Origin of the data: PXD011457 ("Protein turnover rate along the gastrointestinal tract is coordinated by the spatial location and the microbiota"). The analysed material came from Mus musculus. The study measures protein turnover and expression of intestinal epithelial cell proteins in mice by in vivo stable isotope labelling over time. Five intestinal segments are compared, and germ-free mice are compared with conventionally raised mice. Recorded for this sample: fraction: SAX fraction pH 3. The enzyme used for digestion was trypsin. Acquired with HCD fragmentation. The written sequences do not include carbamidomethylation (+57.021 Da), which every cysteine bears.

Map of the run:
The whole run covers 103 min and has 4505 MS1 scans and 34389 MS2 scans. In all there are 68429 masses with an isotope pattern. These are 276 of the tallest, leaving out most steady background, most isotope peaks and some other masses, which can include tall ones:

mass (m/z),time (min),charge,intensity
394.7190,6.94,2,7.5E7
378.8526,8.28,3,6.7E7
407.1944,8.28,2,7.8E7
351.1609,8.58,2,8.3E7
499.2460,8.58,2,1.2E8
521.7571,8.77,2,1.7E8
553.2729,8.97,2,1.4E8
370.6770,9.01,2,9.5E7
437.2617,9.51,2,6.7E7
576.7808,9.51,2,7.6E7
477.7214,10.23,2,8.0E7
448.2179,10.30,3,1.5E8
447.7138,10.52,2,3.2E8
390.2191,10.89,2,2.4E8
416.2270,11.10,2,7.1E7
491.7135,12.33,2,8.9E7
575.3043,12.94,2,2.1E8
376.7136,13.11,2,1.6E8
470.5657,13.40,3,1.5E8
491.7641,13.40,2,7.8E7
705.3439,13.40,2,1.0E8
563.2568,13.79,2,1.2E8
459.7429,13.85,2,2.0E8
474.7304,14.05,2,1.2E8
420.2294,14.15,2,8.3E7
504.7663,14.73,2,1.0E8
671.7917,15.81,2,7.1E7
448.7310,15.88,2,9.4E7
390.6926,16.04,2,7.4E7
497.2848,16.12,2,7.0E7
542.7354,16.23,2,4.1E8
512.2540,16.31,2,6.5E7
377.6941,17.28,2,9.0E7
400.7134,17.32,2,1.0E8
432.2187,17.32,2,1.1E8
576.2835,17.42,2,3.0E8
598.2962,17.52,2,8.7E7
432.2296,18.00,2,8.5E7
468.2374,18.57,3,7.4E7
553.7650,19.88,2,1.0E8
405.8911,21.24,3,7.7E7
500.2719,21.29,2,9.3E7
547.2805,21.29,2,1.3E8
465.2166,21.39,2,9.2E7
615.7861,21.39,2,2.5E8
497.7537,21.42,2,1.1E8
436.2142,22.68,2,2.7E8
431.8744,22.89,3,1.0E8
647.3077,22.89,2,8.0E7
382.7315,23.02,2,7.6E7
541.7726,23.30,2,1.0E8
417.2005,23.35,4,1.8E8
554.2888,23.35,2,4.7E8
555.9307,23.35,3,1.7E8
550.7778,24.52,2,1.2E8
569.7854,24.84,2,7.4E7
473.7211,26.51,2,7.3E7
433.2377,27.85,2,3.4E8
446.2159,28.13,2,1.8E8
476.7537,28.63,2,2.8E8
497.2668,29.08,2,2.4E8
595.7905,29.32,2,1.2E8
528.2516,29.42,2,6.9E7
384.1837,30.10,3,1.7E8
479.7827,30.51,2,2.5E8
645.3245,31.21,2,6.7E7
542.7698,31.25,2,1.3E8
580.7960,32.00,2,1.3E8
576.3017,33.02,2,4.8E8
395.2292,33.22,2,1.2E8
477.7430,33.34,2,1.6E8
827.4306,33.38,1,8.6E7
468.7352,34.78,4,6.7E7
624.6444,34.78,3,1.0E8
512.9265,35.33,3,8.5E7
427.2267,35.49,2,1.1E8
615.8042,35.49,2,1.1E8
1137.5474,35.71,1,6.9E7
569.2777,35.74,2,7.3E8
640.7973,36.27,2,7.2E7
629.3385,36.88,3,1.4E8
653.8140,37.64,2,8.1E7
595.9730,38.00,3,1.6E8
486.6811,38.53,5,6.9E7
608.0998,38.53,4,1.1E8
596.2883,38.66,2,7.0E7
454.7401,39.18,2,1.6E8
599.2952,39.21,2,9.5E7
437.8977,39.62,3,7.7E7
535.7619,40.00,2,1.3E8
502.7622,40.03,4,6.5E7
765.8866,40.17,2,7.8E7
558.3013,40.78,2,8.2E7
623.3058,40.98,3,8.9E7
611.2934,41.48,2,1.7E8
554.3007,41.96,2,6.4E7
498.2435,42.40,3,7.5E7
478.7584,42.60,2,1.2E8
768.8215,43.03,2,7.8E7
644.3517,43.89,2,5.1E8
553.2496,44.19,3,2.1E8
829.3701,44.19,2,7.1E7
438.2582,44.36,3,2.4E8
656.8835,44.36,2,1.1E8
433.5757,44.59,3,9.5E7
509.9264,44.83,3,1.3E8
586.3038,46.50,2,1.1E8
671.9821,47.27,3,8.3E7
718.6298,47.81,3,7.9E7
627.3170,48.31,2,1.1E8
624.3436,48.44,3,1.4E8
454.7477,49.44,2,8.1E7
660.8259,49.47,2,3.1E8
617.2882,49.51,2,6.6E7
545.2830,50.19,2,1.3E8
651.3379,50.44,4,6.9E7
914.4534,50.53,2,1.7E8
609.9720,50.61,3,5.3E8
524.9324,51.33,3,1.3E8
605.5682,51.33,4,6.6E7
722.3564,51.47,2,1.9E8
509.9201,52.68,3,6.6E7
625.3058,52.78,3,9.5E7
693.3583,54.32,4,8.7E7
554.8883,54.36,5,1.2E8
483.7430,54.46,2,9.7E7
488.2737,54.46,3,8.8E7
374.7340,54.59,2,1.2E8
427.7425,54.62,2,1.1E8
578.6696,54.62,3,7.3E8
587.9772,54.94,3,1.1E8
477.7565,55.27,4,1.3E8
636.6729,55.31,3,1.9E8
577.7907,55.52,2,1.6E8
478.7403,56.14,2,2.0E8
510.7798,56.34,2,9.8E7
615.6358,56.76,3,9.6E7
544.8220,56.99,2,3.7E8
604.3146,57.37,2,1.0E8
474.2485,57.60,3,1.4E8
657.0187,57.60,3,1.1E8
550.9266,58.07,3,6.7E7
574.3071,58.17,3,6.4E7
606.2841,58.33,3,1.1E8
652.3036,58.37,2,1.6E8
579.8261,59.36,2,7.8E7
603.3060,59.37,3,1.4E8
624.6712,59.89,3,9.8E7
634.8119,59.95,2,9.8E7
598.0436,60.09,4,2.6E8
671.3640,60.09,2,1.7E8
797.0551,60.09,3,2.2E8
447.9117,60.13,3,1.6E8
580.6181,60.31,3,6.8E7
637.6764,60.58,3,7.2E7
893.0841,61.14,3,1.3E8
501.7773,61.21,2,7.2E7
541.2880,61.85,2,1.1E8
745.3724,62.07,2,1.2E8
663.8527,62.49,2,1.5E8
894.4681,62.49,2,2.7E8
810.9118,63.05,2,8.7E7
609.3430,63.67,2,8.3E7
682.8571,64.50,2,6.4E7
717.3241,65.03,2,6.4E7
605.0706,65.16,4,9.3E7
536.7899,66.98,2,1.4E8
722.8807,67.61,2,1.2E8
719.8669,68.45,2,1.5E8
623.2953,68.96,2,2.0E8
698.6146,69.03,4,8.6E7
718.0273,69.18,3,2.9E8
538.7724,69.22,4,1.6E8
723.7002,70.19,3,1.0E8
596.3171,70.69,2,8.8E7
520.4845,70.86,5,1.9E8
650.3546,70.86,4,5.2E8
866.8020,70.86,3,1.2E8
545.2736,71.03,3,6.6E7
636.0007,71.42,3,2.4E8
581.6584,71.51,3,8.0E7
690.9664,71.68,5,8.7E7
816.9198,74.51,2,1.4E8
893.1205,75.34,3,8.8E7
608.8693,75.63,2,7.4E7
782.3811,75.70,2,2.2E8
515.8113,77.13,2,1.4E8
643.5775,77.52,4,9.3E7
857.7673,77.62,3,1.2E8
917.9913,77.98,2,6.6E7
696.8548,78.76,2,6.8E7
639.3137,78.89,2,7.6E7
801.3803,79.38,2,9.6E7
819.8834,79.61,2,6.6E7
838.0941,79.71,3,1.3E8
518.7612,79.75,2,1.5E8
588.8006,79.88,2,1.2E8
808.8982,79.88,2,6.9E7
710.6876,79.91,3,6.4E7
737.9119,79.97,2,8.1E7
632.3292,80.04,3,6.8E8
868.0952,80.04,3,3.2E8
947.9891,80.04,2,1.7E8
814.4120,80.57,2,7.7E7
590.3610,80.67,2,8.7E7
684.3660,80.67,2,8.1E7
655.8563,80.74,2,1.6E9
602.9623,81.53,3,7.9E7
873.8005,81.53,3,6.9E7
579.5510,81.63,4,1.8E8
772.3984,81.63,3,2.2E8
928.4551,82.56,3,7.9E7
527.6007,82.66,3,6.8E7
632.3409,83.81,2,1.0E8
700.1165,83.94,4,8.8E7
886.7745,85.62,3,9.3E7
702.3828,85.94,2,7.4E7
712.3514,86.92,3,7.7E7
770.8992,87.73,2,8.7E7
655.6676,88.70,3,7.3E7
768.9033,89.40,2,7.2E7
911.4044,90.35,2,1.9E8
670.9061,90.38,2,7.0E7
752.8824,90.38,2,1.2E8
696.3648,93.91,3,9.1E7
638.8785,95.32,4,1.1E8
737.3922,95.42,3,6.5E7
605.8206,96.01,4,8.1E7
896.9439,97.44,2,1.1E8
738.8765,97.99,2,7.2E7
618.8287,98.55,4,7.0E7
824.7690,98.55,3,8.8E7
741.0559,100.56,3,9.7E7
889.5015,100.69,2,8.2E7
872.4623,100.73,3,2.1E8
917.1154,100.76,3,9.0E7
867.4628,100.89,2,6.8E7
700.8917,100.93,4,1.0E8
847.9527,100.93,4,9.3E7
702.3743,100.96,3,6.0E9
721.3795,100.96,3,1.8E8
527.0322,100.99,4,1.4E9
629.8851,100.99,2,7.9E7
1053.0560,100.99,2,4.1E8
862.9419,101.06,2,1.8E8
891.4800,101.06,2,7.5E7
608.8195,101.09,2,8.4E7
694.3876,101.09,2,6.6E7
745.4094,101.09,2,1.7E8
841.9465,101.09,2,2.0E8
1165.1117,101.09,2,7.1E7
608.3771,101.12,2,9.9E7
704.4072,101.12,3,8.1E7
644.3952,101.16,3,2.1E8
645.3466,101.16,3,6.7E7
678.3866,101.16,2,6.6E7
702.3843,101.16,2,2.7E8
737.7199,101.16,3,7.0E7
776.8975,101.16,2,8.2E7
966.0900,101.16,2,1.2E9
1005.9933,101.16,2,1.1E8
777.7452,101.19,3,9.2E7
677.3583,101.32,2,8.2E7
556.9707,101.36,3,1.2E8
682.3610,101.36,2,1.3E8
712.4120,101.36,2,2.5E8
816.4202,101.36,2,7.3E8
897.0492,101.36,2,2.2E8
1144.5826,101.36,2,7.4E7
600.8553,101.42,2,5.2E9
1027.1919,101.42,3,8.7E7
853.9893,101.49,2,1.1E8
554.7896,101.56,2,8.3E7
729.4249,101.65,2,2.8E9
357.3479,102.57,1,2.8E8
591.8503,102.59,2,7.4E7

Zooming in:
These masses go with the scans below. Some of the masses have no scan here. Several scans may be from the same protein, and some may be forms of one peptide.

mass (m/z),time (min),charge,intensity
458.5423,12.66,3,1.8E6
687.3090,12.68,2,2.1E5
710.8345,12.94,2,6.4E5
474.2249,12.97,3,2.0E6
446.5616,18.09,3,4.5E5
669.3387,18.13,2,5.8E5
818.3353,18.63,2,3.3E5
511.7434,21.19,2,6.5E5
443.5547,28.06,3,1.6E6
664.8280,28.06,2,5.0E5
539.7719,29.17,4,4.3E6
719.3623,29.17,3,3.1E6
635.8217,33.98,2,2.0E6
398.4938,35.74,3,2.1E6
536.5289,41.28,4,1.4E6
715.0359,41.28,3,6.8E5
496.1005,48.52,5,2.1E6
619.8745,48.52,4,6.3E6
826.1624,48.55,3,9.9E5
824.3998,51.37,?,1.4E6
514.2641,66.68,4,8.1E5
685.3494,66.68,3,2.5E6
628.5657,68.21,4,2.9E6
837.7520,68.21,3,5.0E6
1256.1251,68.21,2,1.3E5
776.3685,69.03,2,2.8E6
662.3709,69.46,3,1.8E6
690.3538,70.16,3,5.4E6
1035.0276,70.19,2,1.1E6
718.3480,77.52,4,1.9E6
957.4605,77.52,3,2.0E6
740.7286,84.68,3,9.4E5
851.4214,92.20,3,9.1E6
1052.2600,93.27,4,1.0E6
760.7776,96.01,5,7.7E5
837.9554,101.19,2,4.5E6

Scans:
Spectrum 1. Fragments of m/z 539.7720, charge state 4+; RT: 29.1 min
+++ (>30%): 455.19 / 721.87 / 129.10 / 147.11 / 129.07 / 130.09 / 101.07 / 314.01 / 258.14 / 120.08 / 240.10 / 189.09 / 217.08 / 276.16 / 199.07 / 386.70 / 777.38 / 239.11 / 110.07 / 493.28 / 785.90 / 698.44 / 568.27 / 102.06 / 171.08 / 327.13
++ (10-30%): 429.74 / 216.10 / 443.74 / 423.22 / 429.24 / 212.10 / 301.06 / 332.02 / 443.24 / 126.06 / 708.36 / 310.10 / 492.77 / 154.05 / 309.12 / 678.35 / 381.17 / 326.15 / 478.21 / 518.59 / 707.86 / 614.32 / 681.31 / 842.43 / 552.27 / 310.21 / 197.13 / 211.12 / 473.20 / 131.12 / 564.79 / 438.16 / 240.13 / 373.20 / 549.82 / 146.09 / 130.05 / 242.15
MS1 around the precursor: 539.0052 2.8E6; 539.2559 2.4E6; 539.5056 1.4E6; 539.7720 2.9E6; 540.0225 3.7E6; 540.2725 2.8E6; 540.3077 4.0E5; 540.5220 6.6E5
Fragment matches: 101.07 -> a1, 102.06 -> imm E, 120.08 -> imm F, 129.10 -> y1-H2O, 130.09 -> y1-NH3, 147.11 -> y1, 189.09 -> internal SE-CO, 199.07 -> internal SE-H2O, 216.10 -> internal QS, 217.08 -> internal SE, 239.11 -> b2-H2O, 240.10 -> b2-NH3, 242.15 -> internal LQ, 258.14 -> y2-H2O, 276.16 -> y2, 326.15 -> b3-H2O, 327.13 -> b3-NH3, 423.22 -> y3, 455.19 -> b4-H2O, 473.20 -> b4, 552.27 -> y4, 564.79 -> y8++, 568.27 -> b5-H2O, 614.32 -> y9++, 678.35 -> y10++, 681.31 -> y5, 721.87 -> y11++, 777.38 -> y12-NH3++, 785.90 -> y12++, 842.43 -> y13++
Putative peptide: QQSELQSQVRYKEEFEK
Conf.: very strong, 99%
Source protein: LIM and SH3 domain protein 1 (Lasp1, Q61792)

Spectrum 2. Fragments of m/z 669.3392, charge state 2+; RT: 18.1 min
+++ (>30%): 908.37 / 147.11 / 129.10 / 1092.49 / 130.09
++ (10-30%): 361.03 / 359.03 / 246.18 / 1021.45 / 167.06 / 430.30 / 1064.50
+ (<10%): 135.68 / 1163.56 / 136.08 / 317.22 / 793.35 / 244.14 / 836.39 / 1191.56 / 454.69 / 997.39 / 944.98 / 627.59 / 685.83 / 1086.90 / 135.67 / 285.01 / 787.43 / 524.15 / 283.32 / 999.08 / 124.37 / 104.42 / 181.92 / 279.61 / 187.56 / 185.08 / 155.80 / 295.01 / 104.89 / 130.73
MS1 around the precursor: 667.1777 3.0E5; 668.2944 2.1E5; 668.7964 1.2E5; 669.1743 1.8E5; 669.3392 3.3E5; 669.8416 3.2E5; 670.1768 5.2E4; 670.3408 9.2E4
Fragment matches: 129.10 -> y1-H2O, 130.09 -> y1-NH3, 136.08 -> imm Y, 147.11 -> y1, 244.14 -> b2, 246.18 -> y2, 317.22 -> y3, 430.30 -> y4, 454.69 -> b7++, 793.35 -> b6, 908.37 -> b7, 1021.45 -> b8, 1064.50 -> a9, 1092.49 -> b9, 1163.56 -> a10, 1191.56 -> b10
Putative peptide: SRQEYEDIAVK
Conf.: very strong, 99%
Source protein: UDP-N-acetylglucosamine--peptide N-acetylglucosaminyltransferase 110 kDa subunit (Ogt, Q8CGY8)

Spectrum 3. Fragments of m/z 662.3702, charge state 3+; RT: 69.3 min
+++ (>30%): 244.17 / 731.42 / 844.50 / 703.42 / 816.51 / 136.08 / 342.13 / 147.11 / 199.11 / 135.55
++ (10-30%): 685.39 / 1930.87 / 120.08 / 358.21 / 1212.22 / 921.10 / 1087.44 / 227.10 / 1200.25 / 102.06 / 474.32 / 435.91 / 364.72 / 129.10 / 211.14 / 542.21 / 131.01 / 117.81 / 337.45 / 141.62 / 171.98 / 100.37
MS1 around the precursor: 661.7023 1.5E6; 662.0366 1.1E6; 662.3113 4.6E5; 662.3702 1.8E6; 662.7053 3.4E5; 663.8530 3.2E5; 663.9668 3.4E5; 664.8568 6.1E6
Fragment matches: nothing assigned
Putative peptide: no reliable match

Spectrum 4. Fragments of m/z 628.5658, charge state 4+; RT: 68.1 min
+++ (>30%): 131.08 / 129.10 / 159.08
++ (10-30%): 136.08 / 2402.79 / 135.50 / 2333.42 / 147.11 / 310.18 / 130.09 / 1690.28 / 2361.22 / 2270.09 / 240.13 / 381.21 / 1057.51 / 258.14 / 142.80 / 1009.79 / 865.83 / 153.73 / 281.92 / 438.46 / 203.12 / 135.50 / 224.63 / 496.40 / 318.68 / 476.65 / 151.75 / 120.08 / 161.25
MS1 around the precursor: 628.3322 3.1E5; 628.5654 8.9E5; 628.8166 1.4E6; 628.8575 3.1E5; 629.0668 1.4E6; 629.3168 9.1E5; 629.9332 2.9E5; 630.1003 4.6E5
Fragment matches: 129.10 -> y1-H2O, 130.09 -> y1-NH3, 131.08 -> a2, 136.08 -> imm Y, 147.11 -> y1, 159.08 -> b2, 240.13 -> b3-H2O, 258.14 -> b3, 310.18 -> y2, 381.21 -> y3, 1057.51 -> b19-NH3++
Putative peptide: SAVEKGEELSCEERNLLSVAYK
Conf.: weak, 60%
Other candidates: none of these, weak, 40%
Source protein: 14-3-3 protein sigma (Sfn, O70456), if the peptide is right

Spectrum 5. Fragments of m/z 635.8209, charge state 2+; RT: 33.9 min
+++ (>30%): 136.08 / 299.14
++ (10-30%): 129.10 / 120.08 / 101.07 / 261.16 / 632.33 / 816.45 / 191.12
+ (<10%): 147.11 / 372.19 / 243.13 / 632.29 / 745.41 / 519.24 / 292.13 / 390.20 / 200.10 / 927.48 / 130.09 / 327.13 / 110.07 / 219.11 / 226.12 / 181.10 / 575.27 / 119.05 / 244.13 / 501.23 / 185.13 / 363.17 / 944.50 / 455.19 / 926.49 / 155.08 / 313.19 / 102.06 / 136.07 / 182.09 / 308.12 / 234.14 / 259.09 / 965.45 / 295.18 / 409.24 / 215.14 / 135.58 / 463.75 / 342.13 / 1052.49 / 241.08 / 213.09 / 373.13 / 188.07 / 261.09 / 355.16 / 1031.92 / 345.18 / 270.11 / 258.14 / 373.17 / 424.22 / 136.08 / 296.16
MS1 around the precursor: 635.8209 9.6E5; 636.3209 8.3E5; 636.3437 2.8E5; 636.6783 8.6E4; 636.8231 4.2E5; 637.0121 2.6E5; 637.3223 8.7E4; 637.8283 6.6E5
Fragment matches: 101.07 -> imm Q, 102.06 -> imm E, 129.10 -> y1-H2O, 130.09 -> y1-NH3, 136.08 -> imm Y, 147.11 -> y1, 185.13 -> internal AI, 200.10 -> internal QA, 215.14 -> internal LE-CO, 241.08 -> internal EE-H2O, 243.13 -> internal LE, 244.13 -> y2-NH3, 259.09 -> internal EE, 261.16 -> y2, 292.13 -> internal YQ, 299.14 -> a2, 313.19 -> internal QAI, 327.13 -> b2, 372.19 -> y3-H2O, 373.13 -> internal EEN, 373.17 -> y3-NH3, 390.20 -> y3, 455.19 -> b3, 463.75 -> y8-H2O++, 501.23 -> y4-H2O, 519.24 -> y4, 745.41 -> y6, 816.45 -> y7, 926.49 -> y8-H2O, 927.48 -> y8-NH3, 944.50 -> y8
Putative peptide: YYQAILEENK
Conf.: very strong, 99%
Source protein: Tubulin--tyrosine ligase-like protein 12 (Ttll12, Q3UDE2)
Looks chimeric with: AFSGYLGPDESK/2 at m/z 635.80, with 219.11 -> b2, 234.14 -> y2, 363.17 -> b4, 575.27 -> y5, 632.29 -> y6, 965.45 -> y9, 1052.49 -> y10

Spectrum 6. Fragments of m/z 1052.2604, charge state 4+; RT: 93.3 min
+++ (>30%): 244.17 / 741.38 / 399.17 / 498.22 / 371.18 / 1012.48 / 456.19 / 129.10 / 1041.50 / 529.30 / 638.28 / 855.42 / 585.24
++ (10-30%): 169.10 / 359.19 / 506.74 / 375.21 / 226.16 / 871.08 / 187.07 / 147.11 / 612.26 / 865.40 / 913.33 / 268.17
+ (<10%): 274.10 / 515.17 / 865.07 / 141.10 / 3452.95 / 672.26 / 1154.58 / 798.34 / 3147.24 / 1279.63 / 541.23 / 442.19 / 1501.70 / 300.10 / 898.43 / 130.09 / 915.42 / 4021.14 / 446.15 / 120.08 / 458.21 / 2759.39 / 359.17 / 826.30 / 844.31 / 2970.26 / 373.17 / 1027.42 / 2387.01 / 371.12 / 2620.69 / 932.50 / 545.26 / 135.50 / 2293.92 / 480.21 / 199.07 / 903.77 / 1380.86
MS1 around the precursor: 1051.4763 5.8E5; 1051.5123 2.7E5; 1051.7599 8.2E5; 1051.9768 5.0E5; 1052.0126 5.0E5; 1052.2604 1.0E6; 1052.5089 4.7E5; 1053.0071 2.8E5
Fragment matches: 129.10 -> y1-H2O, 130.09 -> y1-NH3, 147.11 -> y1, 199.07 -> b2-NH3, 375.21 -> y3, 458.21 -> y8++, 506.74 -> y9++, 903.77 -> b24+++, 915.42 -> y8, 1012.48 -> y9, 1279.63 -> y12
Putative peptide: QSDELALVRQQLSDMRSHVEDGDVAGSPAVPPAEQDPMK as its M+3 isotope
Conf.: weak, 55%
Other candidates: none of these, weak, 45%
Source protein: Ribosome-binding protein 1 (Rrbp1, Q99PL5), if the peptide is right

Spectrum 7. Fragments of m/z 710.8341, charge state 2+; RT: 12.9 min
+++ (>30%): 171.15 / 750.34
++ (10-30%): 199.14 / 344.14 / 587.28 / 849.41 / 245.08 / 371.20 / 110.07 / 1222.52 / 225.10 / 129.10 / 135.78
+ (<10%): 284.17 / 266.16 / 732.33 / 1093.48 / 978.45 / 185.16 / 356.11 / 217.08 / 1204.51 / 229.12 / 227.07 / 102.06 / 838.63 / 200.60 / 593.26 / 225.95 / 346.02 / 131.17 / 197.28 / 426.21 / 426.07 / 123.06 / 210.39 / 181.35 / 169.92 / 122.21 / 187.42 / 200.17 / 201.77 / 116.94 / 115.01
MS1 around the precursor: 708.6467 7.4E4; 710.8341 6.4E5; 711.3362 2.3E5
Fragment matches: 102.06 -> imm E, 110.07 -> imm H, 129.10 -> y1-H2O, 171.15 -> a2, 199.14 -> b2, 217.08 -> internal SE, 225.10 -> internal SH, 227.07 -> internal ED-H2O, 229.12 -> internal VE, 245.08 -> internal ED, 266.16 -> y2-H2O, 284.17 -> y2, 344.14 -> internal VED, 371.20 -> y3, 587.28 -> y5, 732.33 -> y6-H2O, 750.34 -> y6, 849.41 -> y7, 978.45 -> y8, 1093.48 -> y9, 1204.51 -> y10-H2O, 1222.52 -> y10
Putative peptide: VVEDEVYSESHK
Conf.: very strong, 99%
Source protein: RCC1-like G exchanging factor-like protein (Rcc1l, Q9CYF5)

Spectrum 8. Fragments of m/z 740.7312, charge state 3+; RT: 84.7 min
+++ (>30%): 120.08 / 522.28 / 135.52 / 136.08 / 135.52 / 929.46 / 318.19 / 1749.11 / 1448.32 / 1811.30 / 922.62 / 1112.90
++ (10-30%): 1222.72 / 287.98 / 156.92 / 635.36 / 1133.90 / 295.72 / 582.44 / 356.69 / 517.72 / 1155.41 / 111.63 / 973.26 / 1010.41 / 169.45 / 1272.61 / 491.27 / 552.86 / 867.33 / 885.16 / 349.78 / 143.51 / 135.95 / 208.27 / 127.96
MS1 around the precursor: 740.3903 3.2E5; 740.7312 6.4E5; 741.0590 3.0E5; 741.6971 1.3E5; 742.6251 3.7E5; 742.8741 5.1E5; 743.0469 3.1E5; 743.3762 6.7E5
Fragment matches: 120.08 -> imm F, 136.08 -> imm Y, 318.19 -> b5++, 522.28 -> b4, 635.36 -> b5, 929.46 -> b7
Putative peptide: RLHDLMYFNTLNNIDVIK as its M+1 isotope
Conf.: weak, 55%
Other candidates: none of these, weak, 45%
Source protein: Cytosolic phospholipase A2 (Pla2g4a, P47713), if the peptide is right

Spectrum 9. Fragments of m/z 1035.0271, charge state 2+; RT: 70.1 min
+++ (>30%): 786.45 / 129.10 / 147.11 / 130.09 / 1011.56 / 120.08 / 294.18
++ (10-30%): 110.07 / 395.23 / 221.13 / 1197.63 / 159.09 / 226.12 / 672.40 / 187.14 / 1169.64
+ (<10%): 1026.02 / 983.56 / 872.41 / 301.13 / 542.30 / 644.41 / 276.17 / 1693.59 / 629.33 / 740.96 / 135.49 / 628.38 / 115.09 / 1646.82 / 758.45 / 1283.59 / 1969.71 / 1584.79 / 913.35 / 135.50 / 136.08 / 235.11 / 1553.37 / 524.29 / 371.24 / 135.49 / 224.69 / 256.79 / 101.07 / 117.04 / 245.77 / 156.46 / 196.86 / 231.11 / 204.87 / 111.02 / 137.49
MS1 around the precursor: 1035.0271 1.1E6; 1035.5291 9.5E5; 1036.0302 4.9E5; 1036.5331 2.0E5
Fragment matches: 101.07 -> imm Q, 120.08 -> imm F, 129.10 -> y1-H2O, 130.09 -> y1-NH3, 147.11 -> y1, 159.09 -> imm W, 187.14 -> a2, 226.12 -> internal PQ, 235.11 -> internal SF, 276.17 -> y2-H2O, 294.18 -> y2, 301.13 -> internal WN, 371.24 -> b3, 395.23 -> y3, 524.29 -> y4-H2O, 542.30 -> y4, 629.33 -> y5, 644.41 -> a6, 672.40 -> b6, 758.45 -> a7, 786.45 -> b7, 872.41 -> y7, 983.56 -> a9, 1011.56 -> b9, 1026.02 -> prec-H2O++, 1169.64 -> a10, 1197.63 -> b10, 1283.59 -> y10
Putative peptide: TIRSTLNPQWNESFTFK
Conf.: very strong, 99%
Source protein: Protein kinase C (Prkca, Q4VA93)

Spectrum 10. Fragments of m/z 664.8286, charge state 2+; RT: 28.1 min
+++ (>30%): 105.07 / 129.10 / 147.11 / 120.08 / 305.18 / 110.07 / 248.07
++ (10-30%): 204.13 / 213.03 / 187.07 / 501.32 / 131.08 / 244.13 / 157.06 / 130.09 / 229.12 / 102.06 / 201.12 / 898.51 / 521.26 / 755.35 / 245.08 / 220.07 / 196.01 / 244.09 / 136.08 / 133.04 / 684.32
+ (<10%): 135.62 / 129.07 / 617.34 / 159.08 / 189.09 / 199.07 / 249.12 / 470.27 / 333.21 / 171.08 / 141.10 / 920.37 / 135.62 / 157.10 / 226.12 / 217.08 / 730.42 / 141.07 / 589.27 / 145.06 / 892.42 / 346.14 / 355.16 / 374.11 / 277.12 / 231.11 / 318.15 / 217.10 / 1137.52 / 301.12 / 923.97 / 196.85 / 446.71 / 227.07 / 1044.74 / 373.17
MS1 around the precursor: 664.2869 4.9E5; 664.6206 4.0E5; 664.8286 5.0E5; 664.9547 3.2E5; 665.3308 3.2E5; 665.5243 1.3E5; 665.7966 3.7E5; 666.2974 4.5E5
Fragment matches: 102.06 -> imm E, 110.07 -> imm H, 120.08 -> imm F, 129.10 -> y1-H2O, 130.09 -> y1-NH3, 147.11 -> y1, 159.08 -> a2, 187.07 -> b2, 333.21 -> y3, 470.27 -> y4, 617.34 -> y5, 730.42 -> y6, 898.51 -> y8
Putative peptide: ADEDPALFHSVK
Conf.: very strong, 99%
Source protein: Phosphatidylinositol transfer protein beta isoform (Pitpnb, P53811)
Looks chimeric with: SCSGVEFSTSGHAYTDTGK/3 at m/z 664.29, with 204.13 -> y2, 248.07 -> b2, 305.18 -> y3, 521.26 -> y5, 684.32 -> y6, 755.35 -> y7, 892.42 -> y8, 1137.52 -> y11

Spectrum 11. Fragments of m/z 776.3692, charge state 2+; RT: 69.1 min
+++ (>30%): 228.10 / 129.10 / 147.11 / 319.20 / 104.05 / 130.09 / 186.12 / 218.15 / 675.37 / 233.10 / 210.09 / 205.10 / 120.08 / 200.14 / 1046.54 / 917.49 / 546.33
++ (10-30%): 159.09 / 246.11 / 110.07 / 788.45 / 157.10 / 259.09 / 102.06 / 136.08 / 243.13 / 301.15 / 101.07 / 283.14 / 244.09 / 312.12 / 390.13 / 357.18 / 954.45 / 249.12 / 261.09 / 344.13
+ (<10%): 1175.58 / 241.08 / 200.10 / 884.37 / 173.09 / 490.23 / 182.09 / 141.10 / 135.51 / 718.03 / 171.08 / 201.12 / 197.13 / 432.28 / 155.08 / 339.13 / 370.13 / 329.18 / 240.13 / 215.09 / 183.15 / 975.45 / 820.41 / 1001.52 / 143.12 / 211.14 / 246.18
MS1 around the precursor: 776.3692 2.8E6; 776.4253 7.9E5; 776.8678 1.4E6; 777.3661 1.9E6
Fragment matches: 102.06 -> imm E, 104.05 -> imm M, 129.10 -> y1-H2O, 130.09 -> y1-NH3, 147.11 -> y1, 155.08 -> internal TA-H2O, 173.09 -> internal TA, 200.14 -> y2-H2O, 201.12 -> y2-NH3, 205.10 -> internal TM-CO, 215.09 -> internal TM-H2O, 218.15 -> y2, 228.10 -> b3-H2O, 233.10 -> internal TM, 241.08 -> internal EE-H2O, 243.13 -> internal EL, 244.09 -> internal EN, 246.11 -> b3, 259.09 -> internal EE, 261.09 -> internal ME, 319.20 -> y3, 329.18 -> internal NIT, 357.18 -> internal LEN, 390.13 -> internal MEE, 432.28 -> y4, 546.33 -> y5, 675.37 -> y6, 788.45 -> y7, 917.49 -> y8, 1046.54 -> y9, 1175.58 -> y10
Putative peptide: GSTMEEELENITAK
Conf.: strong, 90%
Source protein: Cytosolic phospholipase A2 (Pla2g4a, P47713)

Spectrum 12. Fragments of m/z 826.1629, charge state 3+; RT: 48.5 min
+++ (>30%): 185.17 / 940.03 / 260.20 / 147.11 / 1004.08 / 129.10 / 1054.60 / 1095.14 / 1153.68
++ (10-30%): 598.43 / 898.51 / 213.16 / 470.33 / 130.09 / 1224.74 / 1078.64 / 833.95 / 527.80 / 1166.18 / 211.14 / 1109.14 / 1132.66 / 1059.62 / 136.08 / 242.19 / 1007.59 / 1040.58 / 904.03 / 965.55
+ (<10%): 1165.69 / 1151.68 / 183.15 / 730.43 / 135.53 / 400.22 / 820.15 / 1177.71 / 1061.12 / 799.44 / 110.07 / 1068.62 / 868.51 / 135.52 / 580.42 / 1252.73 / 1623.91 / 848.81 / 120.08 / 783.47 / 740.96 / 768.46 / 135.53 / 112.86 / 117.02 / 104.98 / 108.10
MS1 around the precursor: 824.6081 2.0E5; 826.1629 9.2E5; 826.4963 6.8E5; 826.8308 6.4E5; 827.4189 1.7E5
Fragment matches: 129.10 -> y1-H2O, 130.09 -> y1-NH3, 147.11 -> y1, 183.15 -> internal PI-CO, 185.17 -> a2, 211.14 -> internal PI, 213.16 -> b2, 242.19 -> y2-H2O, 260.20 -> y2, 400.22 -> b8++, 470.33 -> y4, 527.80 -> b11++, 598.43 -> y5, 799.44 -> b8, 820.15 -> prec-H2O+++, 898.51 -> b9, 940.03 -> b20++, 1004.08 -> b21++, 1054.60 -> b11, 1109.14 -> b23++, 1132.66 -> y23++, 1153.68 -> b12, 1165.69 -> b24++, 1166.18 -> b24++ isotope, 1224.74 -> y12, 1252.73 -> b13
Putative peptide: VISSANRAVVGVVAGGGRIDKPILK
Conf.: strong, 90%
Source protein: Large ribosomal subunit protein uL2 (Rpl8, P62918)

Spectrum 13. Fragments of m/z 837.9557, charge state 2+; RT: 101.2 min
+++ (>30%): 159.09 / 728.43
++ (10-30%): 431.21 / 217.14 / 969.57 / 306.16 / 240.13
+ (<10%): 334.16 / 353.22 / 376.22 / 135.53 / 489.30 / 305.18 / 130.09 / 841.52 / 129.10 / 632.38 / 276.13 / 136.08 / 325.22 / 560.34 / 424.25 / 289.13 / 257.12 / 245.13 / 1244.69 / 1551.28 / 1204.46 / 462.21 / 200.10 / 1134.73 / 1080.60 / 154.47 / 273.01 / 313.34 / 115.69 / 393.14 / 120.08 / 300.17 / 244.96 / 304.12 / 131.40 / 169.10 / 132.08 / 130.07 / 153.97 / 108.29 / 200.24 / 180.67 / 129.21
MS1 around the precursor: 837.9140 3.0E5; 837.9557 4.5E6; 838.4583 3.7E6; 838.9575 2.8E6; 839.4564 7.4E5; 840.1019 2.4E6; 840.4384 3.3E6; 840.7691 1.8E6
Fragment matches: 120.08 -> imm F, 129.10 -> y1-H2O, 130.09 -> y1-NH3, 159.09 -> imm W, 169.10 -> internal PA, 217.14 -> a2, 240.13 -> internal PAA, 245.13 -> b2, 257.12 -> internal QGA, 276.13 -> internal FQ, 300.17 -> internal LW, 305.18 -> y3, 306.16 -> internal WF-CO, 334.16 -> internal WF, 353.22 -> internal AIPA, 376.22 -> y4, 424.25 -> internal PAAIA, 431.21 -> b3, 462.21 -> internal WFQ, 489.30 -> y5, 560.34 -> y6, 728.43 -> y8, 841.52 -> y9, 969.57 -> y11, 1080.60 -> y12-NH3, 1244.69 -> y13
Putative peptide: MLWFQGAIPAAIASAK
Conf.: very strong, 99%
Source protein: UBX domain-containing protein 4 (Ubxn4, A0A0R4J078)

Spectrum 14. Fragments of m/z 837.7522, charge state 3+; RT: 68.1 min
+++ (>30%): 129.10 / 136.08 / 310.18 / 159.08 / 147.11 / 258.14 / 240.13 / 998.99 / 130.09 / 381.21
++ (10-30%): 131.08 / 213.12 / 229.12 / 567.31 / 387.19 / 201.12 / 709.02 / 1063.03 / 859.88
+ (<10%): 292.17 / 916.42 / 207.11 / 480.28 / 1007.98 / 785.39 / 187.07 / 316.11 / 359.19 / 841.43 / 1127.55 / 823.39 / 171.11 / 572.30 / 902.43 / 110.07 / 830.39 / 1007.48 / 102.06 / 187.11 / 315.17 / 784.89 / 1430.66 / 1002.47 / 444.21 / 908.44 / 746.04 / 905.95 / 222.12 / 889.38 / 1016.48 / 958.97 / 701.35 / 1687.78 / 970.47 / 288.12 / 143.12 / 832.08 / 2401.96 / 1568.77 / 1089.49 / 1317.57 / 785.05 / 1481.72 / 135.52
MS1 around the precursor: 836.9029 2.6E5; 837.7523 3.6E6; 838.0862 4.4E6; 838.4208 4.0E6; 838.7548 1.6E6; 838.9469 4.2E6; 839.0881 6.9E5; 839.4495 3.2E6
Fragment matches: 102.06 -> imm E, 129.10 -> y1-H2O, 130.09 -> y1-NH3, 131.08 -> a2, 136.08 -> imm Y, 143.12 -> internal AV-CO, 147.11 -> y1, 159.08 -> b2, 171.11 -> internal AV, 187.07 -> internal GE, 187.11 -> internal SV, 201.12 -> internal LS, 229.12 -> internal VE, 240.13 -> b3-H2O, 258.14 -> b3, 292.17 -> y2-H2O, 310.18 -> y2, 315.17 -> internal EKG, 316.11 -> internal GEE, 359.19 -> a4, 381.21 -> y3, 387.19 -> b4, 444.21 -> internal EKGE, 480.28 -> y4, 567.31 -> y5, 572.30 -> b6, 701.35 -> b7, 784.89 -> y13++, 785.05 -> y20+++, 785.39 -> y13++ isotope, 830.39 -> b8, 832.08 -> prec-NH3+++, 841.43 -> y14++, 859.88 -> b15++, 905.95 -> y15++, 916.42 -> b16++, 970.47 -> y16++, 998.99 -> y17++, 1007.48 -> b18-H2O++, 1007.98 -> b18-NH3++, 1016.48 -> b18++, 1063.03 -> y18++, 1127.55 -> y19++, 1568.77 -> y13
Putative peptide: SAVEKGEELSCEERNLLSVAYK
Conf.: very strong, 99%
Source protein: 14-3-3 protein sigma (Sfn, O70456)

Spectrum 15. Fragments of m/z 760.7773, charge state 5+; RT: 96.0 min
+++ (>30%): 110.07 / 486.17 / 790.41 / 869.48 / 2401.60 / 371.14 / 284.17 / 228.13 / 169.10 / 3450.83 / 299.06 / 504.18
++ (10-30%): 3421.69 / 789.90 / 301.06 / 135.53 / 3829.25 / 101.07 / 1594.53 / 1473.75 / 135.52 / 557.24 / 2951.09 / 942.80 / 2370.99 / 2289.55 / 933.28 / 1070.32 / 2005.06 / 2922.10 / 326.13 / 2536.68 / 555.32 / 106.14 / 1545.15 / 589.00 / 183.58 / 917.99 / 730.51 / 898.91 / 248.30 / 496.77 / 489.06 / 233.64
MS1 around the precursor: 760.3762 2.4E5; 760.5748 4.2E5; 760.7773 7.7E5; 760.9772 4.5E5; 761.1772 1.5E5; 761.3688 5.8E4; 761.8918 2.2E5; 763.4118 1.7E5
Fragment matches: 101.07 -> imm Q, 110.07 -> imm H, 233.64 -> y4-H2O++, 284.17 -> y2, 371.14 -> b3-H2O, 486.17 -> b4-H2O, 504.18 -> b4, 555.32 -> y5, 789.90 -> y15++, 790.41 -> y15++ isotope, 869.48 -> y8, 942.80 -> y25+++
Putative peptide: EMQDVQGALQCYTRAIQINPAFADAHSNLASIHK as its M+2 isotope
Conf.: weak, 60%
Other candidates: none of these, weak, 40%
Source protein: UDP-N-acetylglucosamine--peptide N-acetylglucosaminyltransferase 110 kDa subunit (Ogt, Q8CGY8), if the peptide is right

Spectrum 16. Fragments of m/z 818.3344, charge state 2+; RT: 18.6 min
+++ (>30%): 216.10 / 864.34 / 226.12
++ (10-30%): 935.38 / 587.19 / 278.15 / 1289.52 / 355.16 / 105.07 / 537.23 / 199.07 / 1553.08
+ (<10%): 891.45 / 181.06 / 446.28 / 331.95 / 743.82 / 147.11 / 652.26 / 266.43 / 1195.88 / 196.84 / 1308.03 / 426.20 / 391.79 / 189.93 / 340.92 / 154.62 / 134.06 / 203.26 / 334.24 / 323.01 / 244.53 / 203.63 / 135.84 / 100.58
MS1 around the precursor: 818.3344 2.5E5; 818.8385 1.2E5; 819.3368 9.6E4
Fragment matches: 147.11 -> y1, 199.07 -> b2-NH3, 216.10 -> b2, 226.12 -> internal PQ, 278.15 -> y2, 355.16 -> internal PQE, 426.20 -> internal PQEA, 537.23 -> y5, 587.19 -> internal PDDSGD, 652.26 -> y6, 864.34 -> y8, 935.38 -> y9, 1289.52 -> y12
Putative peptide: SQMPQEAPDDSGDMK
Conf.: very strong, 99%
Source protein: Ankycorbin (Rai14, Q9EP71)

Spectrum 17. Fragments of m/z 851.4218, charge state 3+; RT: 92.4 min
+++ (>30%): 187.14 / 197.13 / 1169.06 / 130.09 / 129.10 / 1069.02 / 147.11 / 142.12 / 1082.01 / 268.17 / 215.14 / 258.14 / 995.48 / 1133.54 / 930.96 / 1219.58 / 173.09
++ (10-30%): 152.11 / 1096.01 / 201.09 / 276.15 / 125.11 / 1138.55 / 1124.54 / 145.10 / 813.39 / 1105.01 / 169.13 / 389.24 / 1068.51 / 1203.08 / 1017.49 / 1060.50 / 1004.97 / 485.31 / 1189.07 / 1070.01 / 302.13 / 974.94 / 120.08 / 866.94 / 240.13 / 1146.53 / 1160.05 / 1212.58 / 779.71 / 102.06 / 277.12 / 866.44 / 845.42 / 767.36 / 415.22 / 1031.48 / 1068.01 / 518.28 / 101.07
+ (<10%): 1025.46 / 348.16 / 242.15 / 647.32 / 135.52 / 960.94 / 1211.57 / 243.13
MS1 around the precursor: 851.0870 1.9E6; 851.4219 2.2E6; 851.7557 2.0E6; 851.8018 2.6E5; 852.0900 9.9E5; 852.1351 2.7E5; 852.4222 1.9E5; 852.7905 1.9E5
Fragment matches: 101.07 -> imm Q, 102.06 -> imm E, 120.08 -> imm F, 129.10 -> y1-H2O, 130.09 -> y1-NH3, 145.10 -> internal TA-CO, 147.11 -> y1, 173.09 -> internal TA, 187.14 -> a2, 197.13 -> b2-H2O, 201.09 -> internal AE, 215.14 -> b2, 242.15 -> internal IQ, 243.13 -> internal EL, 258.14 -> y2-H2O, 268.17 -> b3-H2O, 276.15 -> y2, 277.12 -> internal EF, 302.13 -> internal TAE, 348.16 -> internal AEF, 389.24 -> y3, 415.22 -> b4, 518.28 -> y4, 647.32 -> y5, 779.71 -> y19+++, 813.39 -> y20+++, 845.42 -> prec-NH3+++, 866.44 -> y14++, 866.94 -> y14++ isotope, 930.96 -> y15++, 995.48 -> y16++, 1017.49 -> b17++, 1060.50 -> y17-NH3++, 1069.02 -> y17++, 1082.01 -> b18++, 1124.54 -> y18-H2O++, 1133.54 -> y18++, 1138.55 -> b19++, 1160.05 -> y19-H2O++, 1169.06 -> y19++, 1203.08 -> b20++, 1219.58 -> y20++
Putative peptide: LTAEFEEAQRTACRIQEELEK as its M+1 isotope
Conf.: very strong, 99%
Source protein: Ribosome-binding protein 1 (Rrbp1, Q99PL5)

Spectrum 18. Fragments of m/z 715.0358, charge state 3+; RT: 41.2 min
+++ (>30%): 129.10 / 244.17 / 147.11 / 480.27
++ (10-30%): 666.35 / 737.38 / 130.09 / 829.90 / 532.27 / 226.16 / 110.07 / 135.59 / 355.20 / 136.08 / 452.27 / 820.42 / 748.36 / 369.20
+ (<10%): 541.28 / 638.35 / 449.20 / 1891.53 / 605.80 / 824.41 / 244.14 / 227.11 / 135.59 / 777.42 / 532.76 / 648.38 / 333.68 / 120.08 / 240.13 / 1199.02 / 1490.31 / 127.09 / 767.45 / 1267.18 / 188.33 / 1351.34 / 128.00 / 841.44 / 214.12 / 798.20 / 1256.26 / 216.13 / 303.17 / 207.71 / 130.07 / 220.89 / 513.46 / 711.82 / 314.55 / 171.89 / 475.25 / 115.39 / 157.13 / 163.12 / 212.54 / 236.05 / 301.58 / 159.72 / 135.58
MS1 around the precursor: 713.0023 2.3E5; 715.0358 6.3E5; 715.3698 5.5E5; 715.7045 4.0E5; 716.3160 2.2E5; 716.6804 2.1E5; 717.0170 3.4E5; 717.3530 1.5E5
Fragment matches: 110.07 -> imm H, 129.10 -> y1-H2O, 130.09 -> y1-NH3, 136.08 -> imm Y, 147.11 -> y1, 216.13 -> internal SK, 226.16 -> y2-H2O, 227.11 -> b2-NH3, 244.14 -> b2, 244.17 -> y2, 333.68 -> b5++, 355.20 -> y3-NH3, 369.20 -> b6++, 449.20 -> internal LGDY, 452.27 -> a4, 480.27 -> b4, 532.27 -> b9-H2O++, 532.76 -> b9-NH3++, 541.28 -> b9++, 605.80 -> b10++, 638.35 -> a5, 648.38 -> y5, 666.35 -> b5, 737.38 -> b6, 748.36 -> b13++, 820.42 -> y7, 824.41 -> b7, 829.90 -> b14++
Putative peptide: SRHVWASKEELGDYLQPK
Conf.: very strong, 99%
Source protein: Large ribosomal subunit protein mL46 (Mrpl46, Q9EQI8)

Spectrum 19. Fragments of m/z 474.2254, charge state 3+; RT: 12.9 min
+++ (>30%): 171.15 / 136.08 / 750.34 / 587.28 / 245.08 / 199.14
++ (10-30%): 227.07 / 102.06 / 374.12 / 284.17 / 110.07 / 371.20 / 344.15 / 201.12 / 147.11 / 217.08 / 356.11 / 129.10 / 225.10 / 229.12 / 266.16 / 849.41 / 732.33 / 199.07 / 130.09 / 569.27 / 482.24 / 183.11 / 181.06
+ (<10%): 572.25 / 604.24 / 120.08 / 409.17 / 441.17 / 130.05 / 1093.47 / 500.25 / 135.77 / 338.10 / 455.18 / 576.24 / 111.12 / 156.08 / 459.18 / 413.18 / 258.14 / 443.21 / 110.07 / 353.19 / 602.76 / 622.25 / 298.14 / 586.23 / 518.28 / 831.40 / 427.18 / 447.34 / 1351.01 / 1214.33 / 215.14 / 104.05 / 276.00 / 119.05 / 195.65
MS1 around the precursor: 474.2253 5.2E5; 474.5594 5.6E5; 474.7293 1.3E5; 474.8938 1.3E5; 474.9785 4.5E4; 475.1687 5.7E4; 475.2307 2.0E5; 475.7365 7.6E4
Same neutral mass as scan 7, at another charge and at about the same time. Shared peaks include scan 7's b2, y2, y3, y5, y6, y7 and y9.
Fragment matches: 102.06 -> imm E, 110.07 -> imm H, 129.10 -> y1-H2O, 130.09 -> y1-NH3, 136.08 -> imm Y, 147.11 -> y1, 171.15 -> a2, 199.07 -> internal SE-H2O, 199.14 -> b2, 201.12 -> internal VE-CO, 217.08 -> internal SE, 225.10 -> internal SH, 227.07 -> internal ED-H2O, 229.12 -> internal VE, 245.08 -> internal ED, 266.16 -> y2-H2O, 284.17 -> y2, 344.15 -> internal VED, 353.19 -> y3-H2O, 356.11 -> internal EDE-H2O, 371.20 -> y3, 374.12 -> internal EDE, 441.17 -> internal SESH, 443.21 -> b4, 482.24 -> y4-H2O, 500.25 -> y4, 569.27 -> y5-H2O, 572.25 -> b5, 587.28 -> y5, 602.76 -> y10-H2O++, 732.33 -> y6-H2O, 750.34 -> y6, 831.40 -> y7-H2O, 849.41 -> y7, 1093.47 -> y9
Putative peptide: VVEDEVYSESHK
Conf.: very strong, 99%
Source protein: RCC1-like G exchanging factor-like protein (Rcc1l, Q9CYF5)

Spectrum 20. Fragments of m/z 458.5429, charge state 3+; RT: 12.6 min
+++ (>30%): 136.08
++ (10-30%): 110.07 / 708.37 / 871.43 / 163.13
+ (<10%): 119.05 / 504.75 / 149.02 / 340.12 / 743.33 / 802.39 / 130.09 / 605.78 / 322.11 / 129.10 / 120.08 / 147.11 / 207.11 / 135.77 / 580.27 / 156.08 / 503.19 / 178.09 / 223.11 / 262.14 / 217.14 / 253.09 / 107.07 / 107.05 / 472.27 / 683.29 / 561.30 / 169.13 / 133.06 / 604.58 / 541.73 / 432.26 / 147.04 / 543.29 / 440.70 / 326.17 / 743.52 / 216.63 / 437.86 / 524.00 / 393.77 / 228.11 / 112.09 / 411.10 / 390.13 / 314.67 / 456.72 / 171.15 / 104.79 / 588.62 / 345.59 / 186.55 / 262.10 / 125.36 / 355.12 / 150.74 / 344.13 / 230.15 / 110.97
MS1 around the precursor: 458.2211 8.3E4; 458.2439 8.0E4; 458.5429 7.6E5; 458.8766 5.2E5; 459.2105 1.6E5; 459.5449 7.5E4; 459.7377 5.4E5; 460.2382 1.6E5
Fragment matches: 110.07 -> imm H, 112.09 -> imm R-NH3, 120.08 -> imm F, 129.10 -> y1-H2O, 130.09 -> y1-NH3, 136.08 -> imm Y, 147.11 -> y1, 216.63 -> y3++, 223.11 -> a2, 253.09 -> internal DH, 322.11 -> internal SDH-H2O, 340.12 -> internal SDH, 432.26 -> y3, 503.19 -> b4, 504.75 -> y7++, 543.29 -> y4-H2O, 561.30 -> y4, 605.78 -> y9++, 708.37 -> y5, 871.43 -> y6
Putative peptide: YSDHYFEREK
Conf.: very strong, 99%
Source protein: Alpha-N-acetylgalactosaminide alpha-2,6-sialyltransferase 2 (St6galnac2, P70277)

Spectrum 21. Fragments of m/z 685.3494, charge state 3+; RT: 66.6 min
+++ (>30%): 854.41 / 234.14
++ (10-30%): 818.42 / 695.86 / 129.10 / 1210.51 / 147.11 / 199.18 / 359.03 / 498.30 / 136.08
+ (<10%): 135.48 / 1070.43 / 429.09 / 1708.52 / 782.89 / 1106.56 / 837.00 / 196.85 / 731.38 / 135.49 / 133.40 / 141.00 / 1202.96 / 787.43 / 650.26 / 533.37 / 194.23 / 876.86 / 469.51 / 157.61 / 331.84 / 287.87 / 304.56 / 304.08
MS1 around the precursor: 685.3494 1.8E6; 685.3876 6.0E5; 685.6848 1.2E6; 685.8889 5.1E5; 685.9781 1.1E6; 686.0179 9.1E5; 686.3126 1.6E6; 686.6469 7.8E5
Fragment matches: 129.10 -> y1-H2O, 136.08 -> imm Y, 147.11 -> y1, 234.14 -> y2, 498.30 -> b4, 695.86 -> b12++, 731.38 -> b13++, 854.41 -> b15++
Putative peptide: RIIDSARSAYQEAMDISK
Conf.: strong, 90%
Source protein: 14-3-3 protein sigma (Sfn, O70456)

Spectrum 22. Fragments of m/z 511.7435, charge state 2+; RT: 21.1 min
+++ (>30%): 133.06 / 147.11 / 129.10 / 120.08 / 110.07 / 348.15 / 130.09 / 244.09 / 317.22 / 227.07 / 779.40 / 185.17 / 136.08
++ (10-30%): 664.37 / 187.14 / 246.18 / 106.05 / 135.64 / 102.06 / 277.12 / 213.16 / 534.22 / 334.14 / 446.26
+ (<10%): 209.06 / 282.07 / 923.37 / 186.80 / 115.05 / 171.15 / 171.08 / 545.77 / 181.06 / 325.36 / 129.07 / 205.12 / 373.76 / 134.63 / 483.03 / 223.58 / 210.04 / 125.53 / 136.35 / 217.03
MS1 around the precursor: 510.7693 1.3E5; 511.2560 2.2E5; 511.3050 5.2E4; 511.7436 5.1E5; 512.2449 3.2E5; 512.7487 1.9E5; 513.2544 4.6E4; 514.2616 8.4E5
Fragment matches: 102.06 -> imm E, 120.08 -> imm F, 129.10 -> y1-H2O, 130.09 -> y1-NH3, 147.11 -> y1, 227.07 -> b2-NH3, 244.09 -> b2, 246.18 -> y2, 317.22 -> y3, 334.14 -> internal DAF, 348.15 -> internal AFE, 446.26 -> y4, 664.37 -> y6, 779.40 -> y7
Putative peptide: DQDAFEAVK
Conf.: very strong, 99%
Source protein: Structural maintenance of chromosomes protein 2 (Smc2, Q8CG48)

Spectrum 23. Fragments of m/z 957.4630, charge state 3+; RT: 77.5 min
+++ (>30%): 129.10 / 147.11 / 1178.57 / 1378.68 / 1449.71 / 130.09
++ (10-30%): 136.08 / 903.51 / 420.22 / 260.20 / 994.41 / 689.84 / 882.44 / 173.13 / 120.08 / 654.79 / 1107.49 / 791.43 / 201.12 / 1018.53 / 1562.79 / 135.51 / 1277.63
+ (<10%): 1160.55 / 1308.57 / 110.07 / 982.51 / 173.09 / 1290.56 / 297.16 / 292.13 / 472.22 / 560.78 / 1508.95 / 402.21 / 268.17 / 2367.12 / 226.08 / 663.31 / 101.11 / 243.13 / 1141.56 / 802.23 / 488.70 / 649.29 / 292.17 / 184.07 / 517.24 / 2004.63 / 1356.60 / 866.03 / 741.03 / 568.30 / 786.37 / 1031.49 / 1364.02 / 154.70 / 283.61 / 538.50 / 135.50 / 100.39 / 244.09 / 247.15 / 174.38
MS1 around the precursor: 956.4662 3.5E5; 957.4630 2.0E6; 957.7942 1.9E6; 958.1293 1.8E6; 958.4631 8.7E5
Fragment matches: 101.11 -> a1, 129.10 -> y1-H2O, 130.09 -> y1-NH3, 136.08 -> imm Y, 147.11 -> y1, 173.09 -> internal AT, 173.13 -> internal SL-CO, 201.12 -> internal SL, 226.08 -> internal NE-H2O, 244.09 -> internal NE, 260.20 -> y2, 292.13 -> internal YQ, 292.17 -> b2, 402.21 -> b3-H2O, 420.22 -> b3, 488.70 -> b8-H2O++, 517.24 -> b4-NH3, 654.79 -> b12++, 663.31 -> b5, 689.84 -> y11++, 882.44 -> y16++, 903.51 -> y7, 982.51 -> y18++, 994.41 -> b8, 1018.53 -> y8, 1031.49 -> y19-NH3++, 1107.49 -> b9, 1160.55 -> y9-H2O, 1178.57 -> y9, 1277.63 -> y10, 1290.56 -> b12-H2O, 1308.57 -> b12, 1378.68 -> y11, 1449.71 -> y12, 1562.79 -> y13
Putative peptide: KYQNEEDSLGGSLATVCDINREMLK
Conf.: very strong, 99%
Source protein: 2-methoxy-6-polyprenyl-1,4-benzoquinol methylase, mitochondrial (Coq5, Q9CXI0)

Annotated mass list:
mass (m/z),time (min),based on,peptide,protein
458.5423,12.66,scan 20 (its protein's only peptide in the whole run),YSDHYFEREK,St6galnac2 (rests on one peptide)
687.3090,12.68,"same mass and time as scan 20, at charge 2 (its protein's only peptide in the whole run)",YSDHYFEREK,St6galnac2 (rests on one peptide)
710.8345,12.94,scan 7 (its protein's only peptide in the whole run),VVEDEVYSESHK,Rcc1l (rests on one peptide)
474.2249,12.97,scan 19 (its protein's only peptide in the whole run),VVEDEVYSESHK,Rcc1l (rests on one peptide)
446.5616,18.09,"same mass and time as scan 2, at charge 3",SRQEYEDIAVK,Ogt
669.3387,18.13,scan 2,SRQEYEDIAVK,Ogt
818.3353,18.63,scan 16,SQMPQEAPDDSGDMK,Rai14
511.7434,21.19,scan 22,DQDAFEAVK,Smc2
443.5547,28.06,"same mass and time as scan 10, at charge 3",ADEDPALFHSVK,Pitpnb
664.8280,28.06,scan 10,ADEDPALFHSVK,Pitpnb
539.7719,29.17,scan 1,QQSELQSQVRYKEEFEK,Lasp1
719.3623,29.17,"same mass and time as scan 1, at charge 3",QQSELQSQVRYKEEFEK,Lasp1
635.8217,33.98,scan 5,YYQAILEENK,Ttll12
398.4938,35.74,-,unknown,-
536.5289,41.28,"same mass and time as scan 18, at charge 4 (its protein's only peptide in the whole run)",SRHVWASKEELGDYLQPK,Mrpl46 (rests on one peptide)
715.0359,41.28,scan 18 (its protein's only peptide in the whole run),SRHVWASKEELGDYLQPK,Mrpl46 (rests on one peptide)
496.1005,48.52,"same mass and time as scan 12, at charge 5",VISSANRAVVGVVAGGGRIDKPILK,Rpl8
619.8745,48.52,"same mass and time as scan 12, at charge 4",VISSANRAVVGVVAGGGRIDKPILK,Rpl8
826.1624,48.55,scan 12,VISSANRAVVGVVAGGGRIDKPILK,Rpl8
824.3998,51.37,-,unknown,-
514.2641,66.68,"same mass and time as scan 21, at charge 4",RIIDSARSAYQEAMDISK,Sfn
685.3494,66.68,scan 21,RIIDSARSAYQEAMDISK,Sfn
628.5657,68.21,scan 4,SAVEKGEELSCEERNLLSVAYK (uncertain),"Sfn, if the peptide is right"
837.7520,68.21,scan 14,SAVEKGEELSCEERNLLSVAYK,Sfn
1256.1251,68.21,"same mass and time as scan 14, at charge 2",SAVEKGEELSCEERNLLSVAYK,Sfn
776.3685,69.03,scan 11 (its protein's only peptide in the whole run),GSTMEEELENITAK,Pla2g4a (rests on one peptide)
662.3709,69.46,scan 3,unknown,-
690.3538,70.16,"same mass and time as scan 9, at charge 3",TIRSTLNPQWNESFTFK,Prkca
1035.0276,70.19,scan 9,TIRSTLNPQWNESFTFK,Prkca
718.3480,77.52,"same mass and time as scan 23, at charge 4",KYQNEEDSLGGSLATVCDINREMLK,Coq5
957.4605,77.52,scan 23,KYQNEEDSLGGSLATVCDINREMLK,Coq5
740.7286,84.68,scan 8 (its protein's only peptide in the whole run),RLHDLMYFNTLNNIDVIK as its M+1 isotope (uncertain),"Pla2g4a, if the peptide is right (rests on one peptide)"
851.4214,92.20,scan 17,LTAEFEEAQRTACRIQEELEK as its M+1 isotope,Rrbp1
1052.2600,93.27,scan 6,QSDELALVRQQLSDMRSHVEDGDVAGSPAVPPAEQDPMK as its M+3 isotope (uncertain),"Rrbp1, if the peptide is right"
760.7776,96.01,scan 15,EMQDVQGALQCYTRAIQINPAFADAHSNLASIHK as its M+2 isotope (uncertain),"Ogt, if the peptide is right"
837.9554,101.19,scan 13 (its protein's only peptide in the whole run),MLWFQGAIPAAIASAK,Ubxn4 (rests on one peptide)

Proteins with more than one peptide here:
- Scans 14 and 21: 2 peptides of 14-3-3 protein sigma (Sfn, O70456). These scans cover residues 28-49 and 142-159 of its 248 residues. Scan 4 may belong here too.